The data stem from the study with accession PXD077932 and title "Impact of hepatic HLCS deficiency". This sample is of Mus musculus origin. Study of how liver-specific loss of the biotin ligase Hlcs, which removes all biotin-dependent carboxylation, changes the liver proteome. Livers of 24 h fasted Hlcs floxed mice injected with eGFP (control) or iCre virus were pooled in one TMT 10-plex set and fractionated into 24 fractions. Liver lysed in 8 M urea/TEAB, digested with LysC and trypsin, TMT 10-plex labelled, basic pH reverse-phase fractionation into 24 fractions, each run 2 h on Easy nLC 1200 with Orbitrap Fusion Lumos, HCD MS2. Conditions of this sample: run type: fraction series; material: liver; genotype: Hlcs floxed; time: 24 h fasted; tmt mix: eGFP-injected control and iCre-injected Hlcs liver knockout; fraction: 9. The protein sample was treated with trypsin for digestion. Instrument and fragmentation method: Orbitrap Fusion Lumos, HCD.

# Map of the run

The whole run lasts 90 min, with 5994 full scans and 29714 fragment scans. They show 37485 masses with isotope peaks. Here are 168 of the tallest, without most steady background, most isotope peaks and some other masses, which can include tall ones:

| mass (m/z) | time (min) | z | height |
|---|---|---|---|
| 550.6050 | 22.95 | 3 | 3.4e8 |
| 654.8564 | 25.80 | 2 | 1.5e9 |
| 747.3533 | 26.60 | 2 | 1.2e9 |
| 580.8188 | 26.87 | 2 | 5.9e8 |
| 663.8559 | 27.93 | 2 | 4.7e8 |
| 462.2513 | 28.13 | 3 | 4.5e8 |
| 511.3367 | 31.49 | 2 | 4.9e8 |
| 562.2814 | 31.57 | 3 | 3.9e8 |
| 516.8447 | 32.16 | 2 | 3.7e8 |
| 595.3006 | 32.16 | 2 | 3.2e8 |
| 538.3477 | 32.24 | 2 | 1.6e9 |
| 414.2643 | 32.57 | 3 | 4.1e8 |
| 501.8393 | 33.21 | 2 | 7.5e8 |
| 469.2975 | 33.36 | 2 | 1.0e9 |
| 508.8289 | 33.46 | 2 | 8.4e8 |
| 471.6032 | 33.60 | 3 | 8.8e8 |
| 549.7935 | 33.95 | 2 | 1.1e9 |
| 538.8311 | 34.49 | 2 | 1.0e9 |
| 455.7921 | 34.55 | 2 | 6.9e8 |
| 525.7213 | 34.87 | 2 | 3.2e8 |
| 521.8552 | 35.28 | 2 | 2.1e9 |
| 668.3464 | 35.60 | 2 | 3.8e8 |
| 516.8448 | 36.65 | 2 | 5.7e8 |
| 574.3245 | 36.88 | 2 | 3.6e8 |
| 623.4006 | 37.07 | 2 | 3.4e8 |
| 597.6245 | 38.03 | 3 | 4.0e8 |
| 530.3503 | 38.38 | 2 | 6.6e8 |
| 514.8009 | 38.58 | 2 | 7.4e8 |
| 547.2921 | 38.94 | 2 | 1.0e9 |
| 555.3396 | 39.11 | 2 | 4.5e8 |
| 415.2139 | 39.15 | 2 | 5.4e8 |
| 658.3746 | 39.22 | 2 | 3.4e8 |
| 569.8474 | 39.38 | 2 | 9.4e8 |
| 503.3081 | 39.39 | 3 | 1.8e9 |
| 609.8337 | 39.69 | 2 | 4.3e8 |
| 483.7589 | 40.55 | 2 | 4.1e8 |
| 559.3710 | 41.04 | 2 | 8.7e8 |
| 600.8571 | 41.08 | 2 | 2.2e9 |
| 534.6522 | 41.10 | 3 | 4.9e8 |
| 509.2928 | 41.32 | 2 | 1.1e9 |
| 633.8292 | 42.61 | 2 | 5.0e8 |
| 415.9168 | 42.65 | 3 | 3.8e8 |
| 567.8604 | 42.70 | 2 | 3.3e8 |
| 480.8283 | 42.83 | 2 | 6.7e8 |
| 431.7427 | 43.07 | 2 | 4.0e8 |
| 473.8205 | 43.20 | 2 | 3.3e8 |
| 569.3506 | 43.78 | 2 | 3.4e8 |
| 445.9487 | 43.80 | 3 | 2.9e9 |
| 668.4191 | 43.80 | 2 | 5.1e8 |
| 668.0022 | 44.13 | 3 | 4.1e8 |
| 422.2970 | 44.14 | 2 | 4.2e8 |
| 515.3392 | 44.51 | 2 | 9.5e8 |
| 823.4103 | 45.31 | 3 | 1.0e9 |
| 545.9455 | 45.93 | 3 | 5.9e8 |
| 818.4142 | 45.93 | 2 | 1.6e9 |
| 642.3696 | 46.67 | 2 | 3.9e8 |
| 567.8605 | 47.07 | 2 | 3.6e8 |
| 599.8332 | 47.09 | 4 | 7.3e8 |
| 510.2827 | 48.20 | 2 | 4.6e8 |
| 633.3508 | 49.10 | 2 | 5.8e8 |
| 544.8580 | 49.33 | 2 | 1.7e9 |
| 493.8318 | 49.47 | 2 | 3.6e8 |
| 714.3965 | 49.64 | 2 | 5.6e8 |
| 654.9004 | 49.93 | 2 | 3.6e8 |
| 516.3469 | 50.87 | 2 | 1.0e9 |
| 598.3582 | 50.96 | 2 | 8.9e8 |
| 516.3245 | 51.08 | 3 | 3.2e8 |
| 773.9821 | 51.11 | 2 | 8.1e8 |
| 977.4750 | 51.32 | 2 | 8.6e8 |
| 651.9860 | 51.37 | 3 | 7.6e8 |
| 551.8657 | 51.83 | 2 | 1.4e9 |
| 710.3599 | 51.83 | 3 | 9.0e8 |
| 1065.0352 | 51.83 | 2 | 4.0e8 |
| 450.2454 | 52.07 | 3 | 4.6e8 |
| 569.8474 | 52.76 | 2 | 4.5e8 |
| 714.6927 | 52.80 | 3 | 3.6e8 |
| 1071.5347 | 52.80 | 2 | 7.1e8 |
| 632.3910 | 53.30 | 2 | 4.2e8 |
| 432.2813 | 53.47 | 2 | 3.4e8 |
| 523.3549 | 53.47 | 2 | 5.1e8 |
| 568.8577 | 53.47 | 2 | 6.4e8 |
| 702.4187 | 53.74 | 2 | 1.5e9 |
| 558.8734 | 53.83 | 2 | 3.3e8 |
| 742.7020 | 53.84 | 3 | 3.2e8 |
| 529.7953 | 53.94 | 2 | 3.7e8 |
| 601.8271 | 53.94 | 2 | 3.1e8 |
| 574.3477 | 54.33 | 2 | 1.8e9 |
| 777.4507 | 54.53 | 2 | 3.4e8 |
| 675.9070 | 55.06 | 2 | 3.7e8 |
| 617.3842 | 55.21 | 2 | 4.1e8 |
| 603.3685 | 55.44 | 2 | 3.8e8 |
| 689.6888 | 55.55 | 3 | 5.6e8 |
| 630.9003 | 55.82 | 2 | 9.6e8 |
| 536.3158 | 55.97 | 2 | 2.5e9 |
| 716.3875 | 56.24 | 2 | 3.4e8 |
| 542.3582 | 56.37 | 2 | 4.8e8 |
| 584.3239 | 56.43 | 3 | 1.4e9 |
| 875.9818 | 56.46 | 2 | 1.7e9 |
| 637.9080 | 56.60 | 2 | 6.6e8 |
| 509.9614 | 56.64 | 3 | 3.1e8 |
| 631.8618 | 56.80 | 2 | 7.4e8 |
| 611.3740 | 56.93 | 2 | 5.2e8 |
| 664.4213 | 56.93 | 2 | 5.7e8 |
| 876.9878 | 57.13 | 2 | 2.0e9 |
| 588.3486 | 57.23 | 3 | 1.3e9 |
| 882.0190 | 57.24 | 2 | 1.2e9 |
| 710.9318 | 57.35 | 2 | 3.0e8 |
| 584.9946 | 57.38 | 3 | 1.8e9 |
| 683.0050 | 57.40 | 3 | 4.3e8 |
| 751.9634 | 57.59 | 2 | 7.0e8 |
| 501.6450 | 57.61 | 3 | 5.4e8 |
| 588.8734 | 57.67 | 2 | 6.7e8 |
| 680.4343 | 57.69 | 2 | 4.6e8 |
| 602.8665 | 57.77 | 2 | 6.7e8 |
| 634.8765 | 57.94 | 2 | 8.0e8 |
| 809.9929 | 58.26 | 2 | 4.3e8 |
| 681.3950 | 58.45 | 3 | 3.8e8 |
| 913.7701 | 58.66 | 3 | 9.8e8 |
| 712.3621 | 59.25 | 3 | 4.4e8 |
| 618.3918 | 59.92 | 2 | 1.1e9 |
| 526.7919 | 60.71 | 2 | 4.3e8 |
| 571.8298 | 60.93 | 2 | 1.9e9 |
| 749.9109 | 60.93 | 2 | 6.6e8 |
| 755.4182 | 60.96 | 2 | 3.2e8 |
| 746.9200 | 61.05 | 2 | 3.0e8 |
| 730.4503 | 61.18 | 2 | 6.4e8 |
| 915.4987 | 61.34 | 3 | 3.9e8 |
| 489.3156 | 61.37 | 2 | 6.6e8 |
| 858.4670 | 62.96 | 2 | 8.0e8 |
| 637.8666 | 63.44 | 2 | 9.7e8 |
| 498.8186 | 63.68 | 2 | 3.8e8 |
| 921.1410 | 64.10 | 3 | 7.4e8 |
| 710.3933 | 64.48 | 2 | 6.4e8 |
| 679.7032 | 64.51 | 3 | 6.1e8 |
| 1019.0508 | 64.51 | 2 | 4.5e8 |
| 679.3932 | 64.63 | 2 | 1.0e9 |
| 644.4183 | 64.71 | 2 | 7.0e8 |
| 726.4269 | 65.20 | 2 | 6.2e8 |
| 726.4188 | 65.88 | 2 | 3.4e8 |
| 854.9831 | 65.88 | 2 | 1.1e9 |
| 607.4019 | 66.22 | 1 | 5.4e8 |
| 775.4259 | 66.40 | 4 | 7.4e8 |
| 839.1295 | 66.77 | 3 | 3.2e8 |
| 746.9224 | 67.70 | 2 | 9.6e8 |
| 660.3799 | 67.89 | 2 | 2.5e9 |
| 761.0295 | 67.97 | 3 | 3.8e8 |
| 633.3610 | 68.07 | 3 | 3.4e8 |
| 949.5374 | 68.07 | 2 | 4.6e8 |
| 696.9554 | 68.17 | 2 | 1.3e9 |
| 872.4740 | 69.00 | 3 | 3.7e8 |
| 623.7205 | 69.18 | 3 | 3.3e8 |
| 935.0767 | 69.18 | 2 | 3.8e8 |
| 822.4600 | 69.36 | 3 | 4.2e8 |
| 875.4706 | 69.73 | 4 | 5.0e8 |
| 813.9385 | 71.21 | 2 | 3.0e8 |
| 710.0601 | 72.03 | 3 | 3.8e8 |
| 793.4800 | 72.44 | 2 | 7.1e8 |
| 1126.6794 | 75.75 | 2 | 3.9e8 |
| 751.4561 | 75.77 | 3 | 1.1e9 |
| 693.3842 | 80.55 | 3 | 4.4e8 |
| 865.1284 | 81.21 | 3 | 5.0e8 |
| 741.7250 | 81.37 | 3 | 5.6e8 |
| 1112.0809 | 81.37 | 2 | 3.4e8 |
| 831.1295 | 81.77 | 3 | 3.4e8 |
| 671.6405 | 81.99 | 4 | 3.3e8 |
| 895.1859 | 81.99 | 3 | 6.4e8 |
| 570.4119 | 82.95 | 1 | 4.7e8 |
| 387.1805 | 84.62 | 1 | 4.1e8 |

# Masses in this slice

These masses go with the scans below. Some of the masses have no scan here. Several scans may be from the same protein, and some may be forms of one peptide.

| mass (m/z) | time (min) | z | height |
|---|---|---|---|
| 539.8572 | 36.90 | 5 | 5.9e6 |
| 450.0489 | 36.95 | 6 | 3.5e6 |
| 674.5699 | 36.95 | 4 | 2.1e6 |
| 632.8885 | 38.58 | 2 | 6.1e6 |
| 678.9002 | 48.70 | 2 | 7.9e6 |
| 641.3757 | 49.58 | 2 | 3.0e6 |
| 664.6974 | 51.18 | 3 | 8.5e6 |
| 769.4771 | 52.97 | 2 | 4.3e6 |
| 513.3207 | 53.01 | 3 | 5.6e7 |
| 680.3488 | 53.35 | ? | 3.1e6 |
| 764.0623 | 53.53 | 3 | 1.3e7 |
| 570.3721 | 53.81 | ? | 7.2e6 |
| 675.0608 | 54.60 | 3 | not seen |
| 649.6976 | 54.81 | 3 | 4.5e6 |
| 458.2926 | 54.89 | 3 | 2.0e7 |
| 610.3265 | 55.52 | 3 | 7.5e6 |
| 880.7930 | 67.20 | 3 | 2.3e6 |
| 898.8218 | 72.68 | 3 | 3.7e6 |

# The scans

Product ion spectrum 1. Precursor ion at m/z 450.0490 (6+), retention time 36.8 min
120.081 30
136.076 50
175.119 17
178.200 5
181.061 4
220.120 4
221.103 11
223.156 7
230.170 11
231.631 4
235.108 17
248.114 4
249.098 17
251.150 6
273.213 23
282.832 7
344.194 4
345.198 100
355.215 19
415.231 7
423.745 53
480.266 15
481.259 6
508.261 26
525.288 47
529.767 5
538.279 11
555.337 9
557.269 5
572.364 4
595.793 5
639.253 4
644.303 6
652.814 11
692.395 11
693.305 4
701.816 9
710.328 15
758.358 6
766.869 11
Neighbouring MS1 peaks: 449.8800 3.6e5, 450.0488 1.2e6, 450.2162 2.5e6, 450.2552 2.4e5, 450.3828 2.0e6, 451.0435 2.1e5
Potential peptides:
1. (+229.16)-DYQDFQHLDNDNDHHQLRR: very high
Annotation: {"175.119": "y1", "572.364": "y4", "355.215": "y5++", "423.745": "y6++", "282.832": "y6+++", "481.259": "y7++", "538.279": "y8++", "595.793": "y9++", "652.814": "y10++", "710.328": "y11++", "766.869": "y12++", "557.269": "y13+++", "345.198": "b1", "508.261": "b2", "555.337": "y4-NH3", "692.395": "y5-NH3", "415.231": "y6-NH3++", "529.767": "y8-NH3++", "644.303": "y10-NH3++", "701.816": "y11-NH3++", "758.358": "y12-NH3++", "480.266": "a2", "223.156": "internal HL-CO", "251.150": "internal HL", "120.081": "F immonium", "136.076": "Y immonium", "230.170": "intact tag"}

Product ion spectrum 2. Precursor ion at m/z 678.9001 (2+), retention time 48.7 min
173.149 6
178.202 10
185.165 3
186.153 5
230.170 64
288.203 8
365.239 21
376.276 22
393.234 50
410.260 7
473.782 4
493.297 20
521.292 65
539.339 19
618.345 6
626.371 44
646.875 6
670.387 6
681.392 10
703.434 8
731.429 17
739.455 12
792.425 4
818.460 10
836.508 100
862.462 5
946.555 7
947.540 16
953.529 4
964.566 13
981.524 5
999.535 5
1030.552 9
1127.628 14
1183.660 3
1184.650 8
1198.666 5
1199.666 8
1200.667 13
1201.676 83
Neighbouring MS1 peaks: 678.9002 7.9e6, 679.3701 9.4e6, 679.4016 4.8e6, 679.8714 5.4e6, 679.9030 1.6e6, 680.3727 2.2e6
Potential peptides:
1. (+229.16)-YQPISYK(+229.16): very high
Annotation: {"376.276": "y1", "539.339": "y2", "626.371": "y3", "739.455": "y4", "836.508": "y5", "964.566": "y6", "393.234": "b1", "521.292": "b2", "618.345": "b3", "731.429": "b4", "818.460": "b5", "981.524": "b6", "946.555": "y6-H2O", "947.540": "y6-NH3", "473.782": "y6-H2O++", "365.239": "a1", "493.297": "a2", "703.434": "a4", "953.529": "a6", "670.387": "p-NH3++", "230.170": "intact tag"}

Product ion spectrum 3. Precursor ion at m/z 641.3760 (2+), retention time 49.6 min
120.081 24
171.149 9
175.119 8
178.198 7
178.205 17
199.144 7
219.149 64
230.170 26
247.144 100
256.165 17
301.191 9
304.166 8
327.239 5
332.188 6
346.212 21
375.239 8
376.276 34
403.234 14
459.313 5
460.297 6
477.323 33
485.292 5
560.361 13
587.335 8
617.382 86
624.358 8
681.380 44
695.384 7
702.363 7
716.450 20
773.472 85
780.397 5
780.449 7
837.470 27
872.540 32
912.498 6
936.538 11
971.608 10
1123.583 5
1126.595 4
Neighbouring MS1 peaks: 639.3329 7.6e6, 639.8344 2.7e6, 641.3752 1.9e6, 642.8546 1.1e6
Potential peptides:
1. VFVVGVGM(+15.99)TK(+229.16): very high
Annotation: {"376.276": "y1", "477.323": "y2", "624.358": "y3", "681.380": "y4", "780.449": "y5", "837.470": "y6", "936.538": "y7", "247.144": "b2", "346.212": "b3", "459.313": "y2-H2O", "460.297": "y2-NH3", "560.361": "y3-CH4SO", "617.382": "y4-CH4SO", "716.450": "y5-CH4SO", "773.472": "y6-CH4SO", "872.540": "y7-CH4SO", "971.608": "y8-CH4SO", "219.149": "a2", "171.149": "internal VV-CO", "199.144": "internal VV", "256.165": "internal VVG", "403.234": "internal FVVG", "120.081": "F immonium", "230.170": "intact tag"}

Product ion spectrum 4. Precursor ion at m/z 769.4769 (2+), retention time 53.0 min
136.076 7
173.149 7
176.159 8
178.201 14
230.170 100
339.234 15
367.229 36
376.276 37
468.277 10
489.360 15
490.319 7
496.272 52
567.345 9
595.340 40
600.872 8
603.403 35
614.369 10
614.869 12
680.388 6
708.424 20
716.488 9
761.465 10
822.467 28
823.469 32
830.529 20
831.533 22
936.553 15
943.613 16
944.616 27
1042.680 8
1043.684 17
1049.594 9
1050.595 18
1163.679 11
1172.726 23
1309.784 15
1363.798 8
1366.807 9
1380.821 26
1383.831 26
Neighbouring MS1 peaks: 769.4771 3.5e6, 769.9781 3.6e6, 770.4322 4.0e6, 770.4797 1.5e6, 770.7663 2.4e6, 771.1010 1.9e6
Potential peptides:
1. (+229.16)-HEVININLK(+229.16): very high
Annotation: {"376.276": "y1", "489.360": "y2", "603.403": "y3", "716.488": "y4", "830.529": "y5", "943.613": "y6", "1042.680": "y7", "367.229": "b1", "496.272": "b2", "595.340": "b3", "708.424": "b4", "822.467": "b5", "468.277": "b6++", "1049.594": "b7", "339.234": "a1", "567.345": "a3", "230.170": "intact tag"}

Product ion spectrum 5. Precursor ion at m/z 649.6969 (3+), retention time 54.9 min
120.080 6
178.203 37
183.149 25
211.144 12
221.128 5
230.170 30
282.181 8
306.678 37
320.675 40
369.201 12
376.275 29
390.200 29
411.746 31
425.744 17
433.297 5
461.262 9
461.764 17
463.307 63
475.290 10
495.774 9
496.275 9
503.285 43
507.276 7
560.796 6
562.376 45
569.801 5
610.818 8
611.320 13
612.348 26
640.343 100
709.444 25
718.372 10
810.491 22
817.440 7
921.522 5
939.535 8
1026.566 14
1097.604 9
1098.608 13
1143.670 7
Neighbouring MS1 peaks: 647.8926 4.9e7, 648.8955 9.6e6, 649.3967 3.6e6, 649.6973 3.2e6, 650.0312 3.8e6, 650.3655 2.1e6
Potential peptides:
1. (+229.16)-C(+57.02)LHPLASETFVSK(+229.16): very high
Annotation: {"376.275": "y1", "463.307": "y2", "562.376": "y3", "709.444": "y4", "810.491": "y5", "939.535": "y6", "1026.566": "y7", "1097.604": "y8", "390.200": "b1", "503.285": "b2", "640.343": "b3", "320.675": "b3++", "369.201": "b4++", "425.744": "b5++", "921.522": "b6", "461.262": "b6++", "495.774": "b7-H2O++", "610.818": "b9-H2O++", "475.290": "a2", "612.348": "a3", "183.149": "internal PL-CO", "211.144": "internal PL", "282.181": "internal PLA", "120.080": "F immonium", "230.170": "intact tag", "496.275": "b7-H2O++ 13C"}

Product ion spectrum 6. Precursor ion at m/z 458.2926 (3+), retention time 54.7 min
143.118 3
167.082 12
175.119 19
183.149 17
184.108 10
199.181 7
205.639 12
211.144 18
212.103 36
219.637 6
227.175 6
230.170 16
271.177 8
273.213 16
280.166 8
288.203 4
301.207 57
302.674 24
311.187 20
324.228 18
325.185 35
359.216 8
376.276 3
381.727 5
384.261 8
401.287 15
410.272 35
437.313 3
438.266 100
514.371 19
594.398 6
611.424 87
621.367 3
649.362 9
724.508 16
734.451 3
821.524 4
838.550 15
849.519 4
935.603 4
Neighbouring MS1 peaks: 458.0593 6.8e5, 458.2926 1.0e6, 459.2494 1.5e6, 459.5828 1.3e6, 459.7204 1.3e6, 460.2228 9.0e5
Potential peptides:
1. (+229.16)-AHPNLPILIR: very high
Annotation: {"175.119": "y1", "288.203": "y2", "401.287": "y3", "514.371": "y4", "611.424": "y5", "724.508": "y6", "838.550": "y7", "935.603": "y8", "301.207": "b1", "438.266": "b2", "219.637": "b2++", "649.362": "b4", "325.185": "b4++", "381.727": "b5++", "271.177": "y2-NH3", "384.261": "y3-NH3", "594.398": "y5-NH3", "821.524": "y7-NH3", "273.213": "a1", "410.272": "a2", "621.367": "a4", "183.149": "internal LP-CO", "184.108": "internal PN-CO", "199.181": "internal IL-CO", "211.144": "internal LP", "212.103": "internal PN", "227.175": "internal IL", "324.228": "internal LPI", "437.313": "internal LPIL", "230.170": "intact tag"}

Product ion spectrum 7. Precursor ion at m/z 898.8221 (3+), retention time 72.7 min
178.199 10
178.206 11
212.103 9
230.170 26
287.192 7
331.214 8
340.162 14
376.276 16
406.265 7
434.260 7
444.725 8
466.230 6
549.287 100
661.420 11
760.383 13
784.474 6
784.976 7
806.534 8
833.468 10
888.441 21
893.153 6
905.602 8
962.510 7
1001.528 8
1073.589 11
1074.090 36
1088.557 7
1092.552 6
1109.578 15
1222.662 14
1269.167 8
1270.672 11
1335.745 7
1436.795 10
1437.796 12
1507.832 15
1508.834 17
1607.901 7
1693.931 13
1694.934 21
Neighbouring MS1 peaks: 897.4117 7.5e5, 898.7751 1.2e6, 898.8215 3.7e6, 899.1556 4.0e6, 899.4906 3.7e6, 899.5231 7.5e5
Potential peptides:
1. (+229.16)-GFDPNQISVATLLFEGDREK(+229.16): very high
Annotation: {"376.276": "y1", "661.420": "y3", "331.214": "y3++", "833.468": "y5", "962.510": "y6", "1109.578": "y7", "1222.662": "y8", "1335.745": "y9", "1436.795": "y10", "1507.832": "y11", "1693.931": "y13", "1073.589": "y17++", "287.192": "b1", "434.260": "b2", "549.287": "b3", "760.383": "b5", "888.441": "b6", "1001.528": "b7", "1088.557": "b8", "1092.552": "y7-NH3", "406.265": "a2", "893.153": "p-NH3+++", "212.103": "internal PN", "340.162": "internal PNQ", "230.170": "intact tag", "1437.796": "y10 13C", "1508.834": "y11 13C", "1694.934": "y13 13C"}

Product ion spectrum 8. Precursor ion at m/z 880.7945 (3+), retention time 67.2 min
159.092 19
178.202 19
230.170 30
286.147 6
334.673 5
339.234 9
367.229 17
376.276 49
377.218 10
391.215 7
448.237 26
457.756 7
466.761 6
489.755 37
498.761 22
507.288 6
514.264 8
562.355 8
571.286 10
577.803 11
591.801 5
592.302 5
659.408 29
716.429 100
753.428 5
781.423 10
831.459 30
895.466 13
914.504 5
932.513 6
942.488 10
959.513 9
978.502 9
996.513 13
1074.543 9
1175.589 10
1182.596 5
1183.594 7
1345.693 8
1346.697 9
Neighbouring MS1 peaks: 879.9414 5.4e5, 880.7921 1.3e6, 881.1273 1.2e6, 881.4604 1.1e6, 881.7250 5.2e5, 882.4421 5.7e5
Potential peptides:
1. (+229.16)-HM(+15.99)GPLNTWIGLTDQN(+0.98)GPWK(+229.16): very high
Annotation: {"376.276": "y1", "562.355": "y2", "659.408": "y3", "716.429": "y4", "831.459": "y5", "959.513": "y6", "1074.543": "y7", "1175.589": "y8", "1345.693": "y10", "367.229": "b1", "514.264": "b2", "571.286": "b3", "286.147": "b3++", "334.673": "b4++", "781.423": "b5", "391.215": "b5++", "895.466": "b6", "448.237": "b6++", "996.513": "b7", "498.761": "b7++", "1182.596": "b8", "591.801": "b8++", "942.488": "y6-NH3", "507.288": "b3-CH4SO", "932.513": "b7-CH4SO", "978.502": "b7-H2O", "489.755": "b7-H2O++", "339.234": "a1", "753.428": "a5", "159.092": "W immonium", "230.170": "intact tag", "592.302": "b8++ 13C", "1183.594": "b8 13C", "1346.697": "y10 13C"}

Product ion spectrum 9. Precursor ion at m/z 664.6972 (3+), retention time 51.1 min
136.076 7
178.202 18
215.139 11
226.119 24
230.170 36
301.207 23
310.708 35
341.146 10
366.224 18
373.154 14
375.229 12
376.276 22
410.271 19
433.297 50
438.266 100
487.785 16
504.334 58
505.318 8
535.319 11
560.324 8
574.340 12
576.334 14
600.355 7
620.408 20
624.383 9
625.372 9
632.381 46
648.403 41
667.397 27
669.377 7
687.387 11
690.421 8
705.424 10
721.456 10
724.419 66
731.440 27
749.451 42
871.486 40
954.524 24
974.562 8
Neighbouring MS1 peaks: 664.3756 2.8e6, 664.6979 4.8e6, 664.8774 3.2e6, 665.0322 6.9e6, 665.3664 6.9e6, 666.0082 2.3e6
Potential peptides:
1. (+229.16)-AHPITPQM(+15.99)FGYAGK(+229.16): very high
Annotation: {"376.276": "y1", "433.297": "y2", "504.334": "y3", "667.397": "y4", "724.419": "y5", "871.486": "y6", "301.207": "b1", "438.266": "b2", "535.319": "b3", "648.403": "b4", "749.451": "b5", "375.229": "b5++", "974.562": "b7", "487.785": "b7++", "954.524": "y7-CH4SO", "731.440": "b5-H2O", "366.224": "b5-H2O++", "410.271": "a2", "620.408": "a4", "721.456": "a5", "215.139": "internal IT", "226.119": "internal PQ", "373.154": "internal PQM(+15.99)", "136.076": "Y immonium", "230.170": "intact tag"}

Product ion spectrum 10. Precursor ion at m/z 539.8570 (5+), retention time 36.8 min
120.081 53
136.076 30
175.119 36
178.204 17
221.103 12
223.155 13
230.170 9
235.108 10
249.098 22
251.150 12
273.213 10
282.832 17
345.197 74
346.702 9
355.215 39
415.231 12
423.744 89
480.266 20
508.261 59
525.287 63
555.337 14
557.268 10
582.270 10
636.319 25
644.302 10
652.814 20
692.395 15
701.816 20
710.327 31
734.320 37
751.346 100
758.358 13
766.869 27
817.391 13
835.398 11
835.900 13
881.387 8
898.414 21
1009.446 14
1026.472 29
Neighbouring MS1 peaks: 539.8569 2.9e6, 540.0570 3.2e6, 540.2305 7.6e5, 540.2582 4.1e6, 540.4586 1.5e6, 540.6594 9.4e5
The same neutral mass as scan 1, at another charge and at about the same time. Recurring here: scan 1's y1, y5++, y6++, y6+++, y10++, y11++, y12++ and y13+++.
Potential peptides:
1. (+229.16)-DYQDFQHLDNDNDHHQLRR: very high
Annotation: {"175.119": "y1", "355.215": "y5++", "423.744": "y6++", "282.832": "y6+++", "652.814": "y10++", "710.327": "y11++", "766.869": "y12++", "835.398": "y13++", "557.268": "y13+++", "345.197": "b1", "508.261": "b2", "636.319": "b3", "751.346": "b4", "898.414": "b5", "1026.472": "b6", "582.270": "b7++", "555.337": "y4-NH3", "692.395": "y5-NH3", "346.702": "y5-NH3++", "415.231": "y6-NH3++", "644.302": "y10-NH3++", "701.816": "y11-NH3++", "758.358": "y12-NH3++", "734.320": "b4-NH3", "881.387": "b5-NH3", "1009.446": "b6-NH3", "480.266": "a2", "223.155": "internal HL-CO", "251.150": "internal HL", "120.081": "F immonium", "136.076": "Y immonium", "230.170": "intact tag", "835.900": "y13++ 13C"}

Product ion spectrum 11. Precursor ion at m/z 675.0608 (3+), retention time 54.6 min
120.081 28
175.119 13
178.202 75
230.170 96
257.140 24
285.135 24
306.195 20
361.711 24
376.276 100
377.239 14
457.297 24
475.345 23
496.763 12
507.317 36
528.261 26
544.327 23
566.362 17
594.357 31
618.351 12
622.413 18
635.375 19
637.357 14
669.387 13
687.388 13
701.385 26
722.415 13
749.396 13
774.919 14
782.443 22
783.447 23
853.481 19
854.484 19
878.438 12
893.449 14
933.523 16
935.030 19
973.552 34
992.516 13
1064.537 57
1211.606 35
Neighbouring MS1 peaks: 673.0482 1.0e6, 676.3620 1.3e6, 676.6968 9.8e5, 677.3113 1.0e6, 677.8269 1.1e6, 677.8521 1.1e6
Potential peptides:
1. (+229.16)-K(+229.16)LEEEGEQFVK(+229.16): very high
Annotation: {"376.276": "y1", "475.345": "y2", "622.413": "y3", "544.327": "b5++", "637.357": "b7++", "701.385": "b8++", "774.919": "b9++", "669.387": "p-NH3+++", "120.081": "F immonium", "230.170": "intact tag"}
Looks chimeric with: (+229.16)-LNHQM(+15.99)EGLAFQMK(+229.16) (3+, m/z 674.36): b2 457.297, y2 507.317, b3 594.357, y3 635.375, b4 722.415, y4 782.443, y5 853.481

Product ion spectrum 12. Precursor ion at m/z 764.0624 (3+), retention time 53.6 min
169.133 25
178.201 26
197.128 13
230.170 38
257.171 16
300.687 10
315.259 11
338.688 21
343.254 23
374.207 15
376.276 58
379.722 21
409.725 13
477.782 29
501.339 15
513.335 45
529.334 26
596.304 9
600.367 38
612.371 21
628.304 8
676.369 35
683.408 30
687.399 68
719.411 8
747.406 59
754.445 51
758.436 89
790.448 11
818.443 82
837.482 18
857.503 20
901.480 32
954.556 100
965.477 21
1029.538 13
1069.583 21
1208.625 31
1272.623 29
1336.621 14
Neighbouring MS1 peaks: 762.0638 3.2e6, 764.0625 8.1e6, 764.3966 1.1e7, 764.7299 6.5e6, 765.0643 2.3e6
Potential peptides:
1. (+229.16)-LWM(+15.99)AAM(+15.99)QQDPVASSHK(+229.16): very high
Annotation: {"376.276": "y1", "513.335": "y2", "257.171": "y2++", "600.367": "y3", "300.687": "y3++", "687.399": "y4", "758.436": "y5", "379.722": "y5++", "857.503": "y6", "954.556": "y7", "477.782": "y7++", "1069.583": "y8", "343.254": "b1", "529.334": "b2", "676.369": "b3", "747.406": "b4", "818.443": "b5", "965.477": "b6", "1336.621": "b9", "612.371": "b3-CH4SO", "683.408": "b4-CH4SO", "754.445": "b5-CH4SO", "901.480": "b6-CH4SO", "1029.538": "b7-CH4SO", "1272.623": "b9-CH4SO", "315.259": "a1", "501.339": "a2", "719.411": "a4", "790.448": "a5", "169.133": "internal PV-CO", "197.128": "internal PV", "230.170": "intact tag"}

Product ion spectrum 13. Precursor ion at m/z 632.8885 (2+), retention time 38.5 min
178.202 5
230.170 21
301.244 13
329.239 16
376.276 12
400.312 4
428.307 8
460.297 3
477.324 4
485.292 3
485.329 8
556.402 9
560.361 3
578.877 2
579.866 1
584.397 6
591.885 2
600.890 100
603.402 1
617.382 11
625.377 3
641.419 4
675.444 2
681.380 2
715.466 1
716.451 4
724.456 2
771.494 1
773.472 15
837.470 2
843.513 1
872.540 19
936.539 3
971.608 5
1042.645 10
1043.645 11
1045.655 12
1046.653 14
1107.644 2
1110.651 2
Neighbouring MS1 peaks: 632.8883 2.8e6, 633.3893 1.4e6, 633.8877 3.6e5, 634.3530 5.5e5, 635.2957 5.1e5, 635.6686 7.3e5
Against scan 3, the neutral mass is about 16.97 Da lighter. The peaks in common include that scan's y1, y2, y4, y6 and y7. Moved by the same mass: scan 3's b3 to 329.239 (b1 here).
Potential peptides:
1. (+229.16)-VVGVGM(+15.99)TK(+229.16): very high
Annotation: {"376.276": "y1", "477.324": "y2", "681.380": "y4", "837.470": "y6", "936.539": "y7", "329.239": "b1", "428.307": "b2", "485.329": "b3", "584.397": "b4", "641.419": "b5", "460.297": "y2-NH3", "560.361": "y3-CH4SO", "617.382": "y4-CH4SO", "716.451": "y5-CH4SO", "773.472": "y6-CH4SO", "872.540": "y7-CH4SO", "724.456": "b6-CH4SO", "301.244": "a1", "400.312": "a2", "556.402": "a4", "600.890": "p-CH4SO++", "230.170": "intact tag"}

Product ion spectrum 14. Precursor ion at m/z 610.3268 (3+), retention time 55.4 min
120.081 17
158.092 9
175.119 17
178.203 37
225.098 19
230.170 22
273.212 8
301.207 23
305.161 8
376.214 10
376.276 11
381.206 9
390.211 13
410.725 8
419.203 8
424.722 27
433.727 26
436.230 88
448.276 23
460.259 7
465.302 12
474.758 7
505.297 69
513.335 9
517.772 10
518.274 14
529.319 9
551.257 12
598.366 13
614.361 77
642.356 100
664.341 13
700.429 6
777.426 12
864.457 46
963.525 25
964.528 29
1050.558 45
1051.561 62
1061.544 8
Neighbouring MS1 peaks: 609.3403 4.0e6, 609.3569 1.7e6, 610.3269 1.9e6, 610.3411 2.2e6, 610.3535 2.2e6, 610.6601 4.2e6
Potential peptides:
1. (+229.16)-AFGHHSVSLLDGGFR: very high
Annotation: {"175.119": "y1", "436.230": "y4", "551.257": "y5", "664.341": "y6", "777.426": "y7", "864.457": "y8", "963.525": "y9", "1050.558": "y10", "301.207": "b1", "448.276": "b2", "505.297": "b3", "642.356": "b4", "390.211": "b5++", "433.727": "b6++", "158.092": "y1-NH3", "305.161": "y2-NH3", "419.203": "y4-NH3", "381.206": "b5-H2O++", "424.722": "b6-H2O++", "517.772": "b8-H2O++", "273.212": "a1", "614.361": "a4", "225.098": "internal HS", "120.081": "F immonium", "230.170": "intact tag", "964.528": "y9 13C"}

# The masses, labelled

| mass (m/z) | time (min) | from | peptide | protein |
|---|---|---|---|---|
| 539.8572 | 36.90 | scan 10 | (+229.16)-DYQDFQHLDNDNDHHQLRR | Asgr1 |
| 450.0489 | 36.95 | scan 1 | (+229.16)-DYQDFQHLDNDNDHHQLRR | Asgr1 |
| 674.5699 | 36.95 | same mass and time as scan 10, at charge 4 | (+229.16)-DYQDFQHLDNDNDHHQLRR | Asgr1 |
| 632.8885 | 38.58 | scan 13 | (+229.16)-VVGVGM(+15.99)TK(+229.16) | Scp2 |
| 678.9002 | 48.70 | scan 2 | (+229.16)-YQPISYK(+229.16) | Amy2a5 (or a close relative) |
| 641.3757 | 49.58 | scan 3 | VFVVGVGM(+15.99)TK(+229.16) | Scp2 |
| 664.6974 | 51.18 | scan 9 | (+229.16)-AHPITPQM(+15.99)FGYAGK(+229.16) | Scp2 |
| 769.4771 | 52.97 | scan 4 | (+229.16)-HEVININLK(+229.16) | Gsto1 (or a close relative) |
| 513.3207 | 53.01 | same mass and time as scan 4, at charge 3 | (+229.16)-HEVININLK(+229.16) | Gsto1 (or a close relative) |
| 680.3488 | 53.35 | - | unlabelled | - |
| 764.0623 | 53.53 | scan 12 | (+229.16)-LWM(+15.99)AAM(+15.99)QQDPVASSHK(+229.16) | Gsto1 |
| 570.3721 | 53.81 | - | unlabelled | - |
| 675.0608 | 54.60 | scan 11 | (+229.16)-K(+229.16)LEEEGEQFVK(+229.16) | Scp2 |
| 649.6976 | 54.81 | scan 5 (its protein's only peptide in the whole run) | (+229.16)-C(+57.02)LHPLASETFVSK(+229.16) | Fhl1 (rests on one peptide) |
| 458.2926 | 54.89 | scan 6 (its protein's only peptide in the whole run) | (+229.16)-AHPNLPILIR | Ndufa2 (rests on one peptide) |
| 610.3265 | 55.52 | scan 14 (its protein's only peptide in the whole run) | (+229.16)-AFGHHSVSLLDGGFR | Mpst (rests on one peptide) |
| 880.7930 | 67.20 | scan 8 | (+229.16)-HM(+15.99)GPLNTWIGLTDQN(+0.98)GPWK(+229.16) | Asgr1 |
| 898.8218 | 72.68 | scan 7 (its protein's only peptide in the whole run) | (+229.16)-GFDPNQISVATLLFEGDREK(+229.16) | Agps (rests on one peptide) |

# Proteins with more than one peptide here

- Scans 1, 8 and 10: 2 peptides of Asialoglycoprotein receptor 1 (Asgr1, P34927). These scans cover residues 4-22 and 203-221 of its 284 residues.
- Scans 3, 9, 11 and 13: 4 peptides of Sterol carrier protein 2 (Scp2, P32020). These scans cover residues 14-23, 155-168 and 443-453 of its 547 residues.
- Scans 4 and 12: 2 peptides of Glutathione S-transferase omega-1 (Gsto1, O09131). These scans cover residues 49-57 and 200-215 of its 240 residues. 1 of the peptides could also come from a close relative.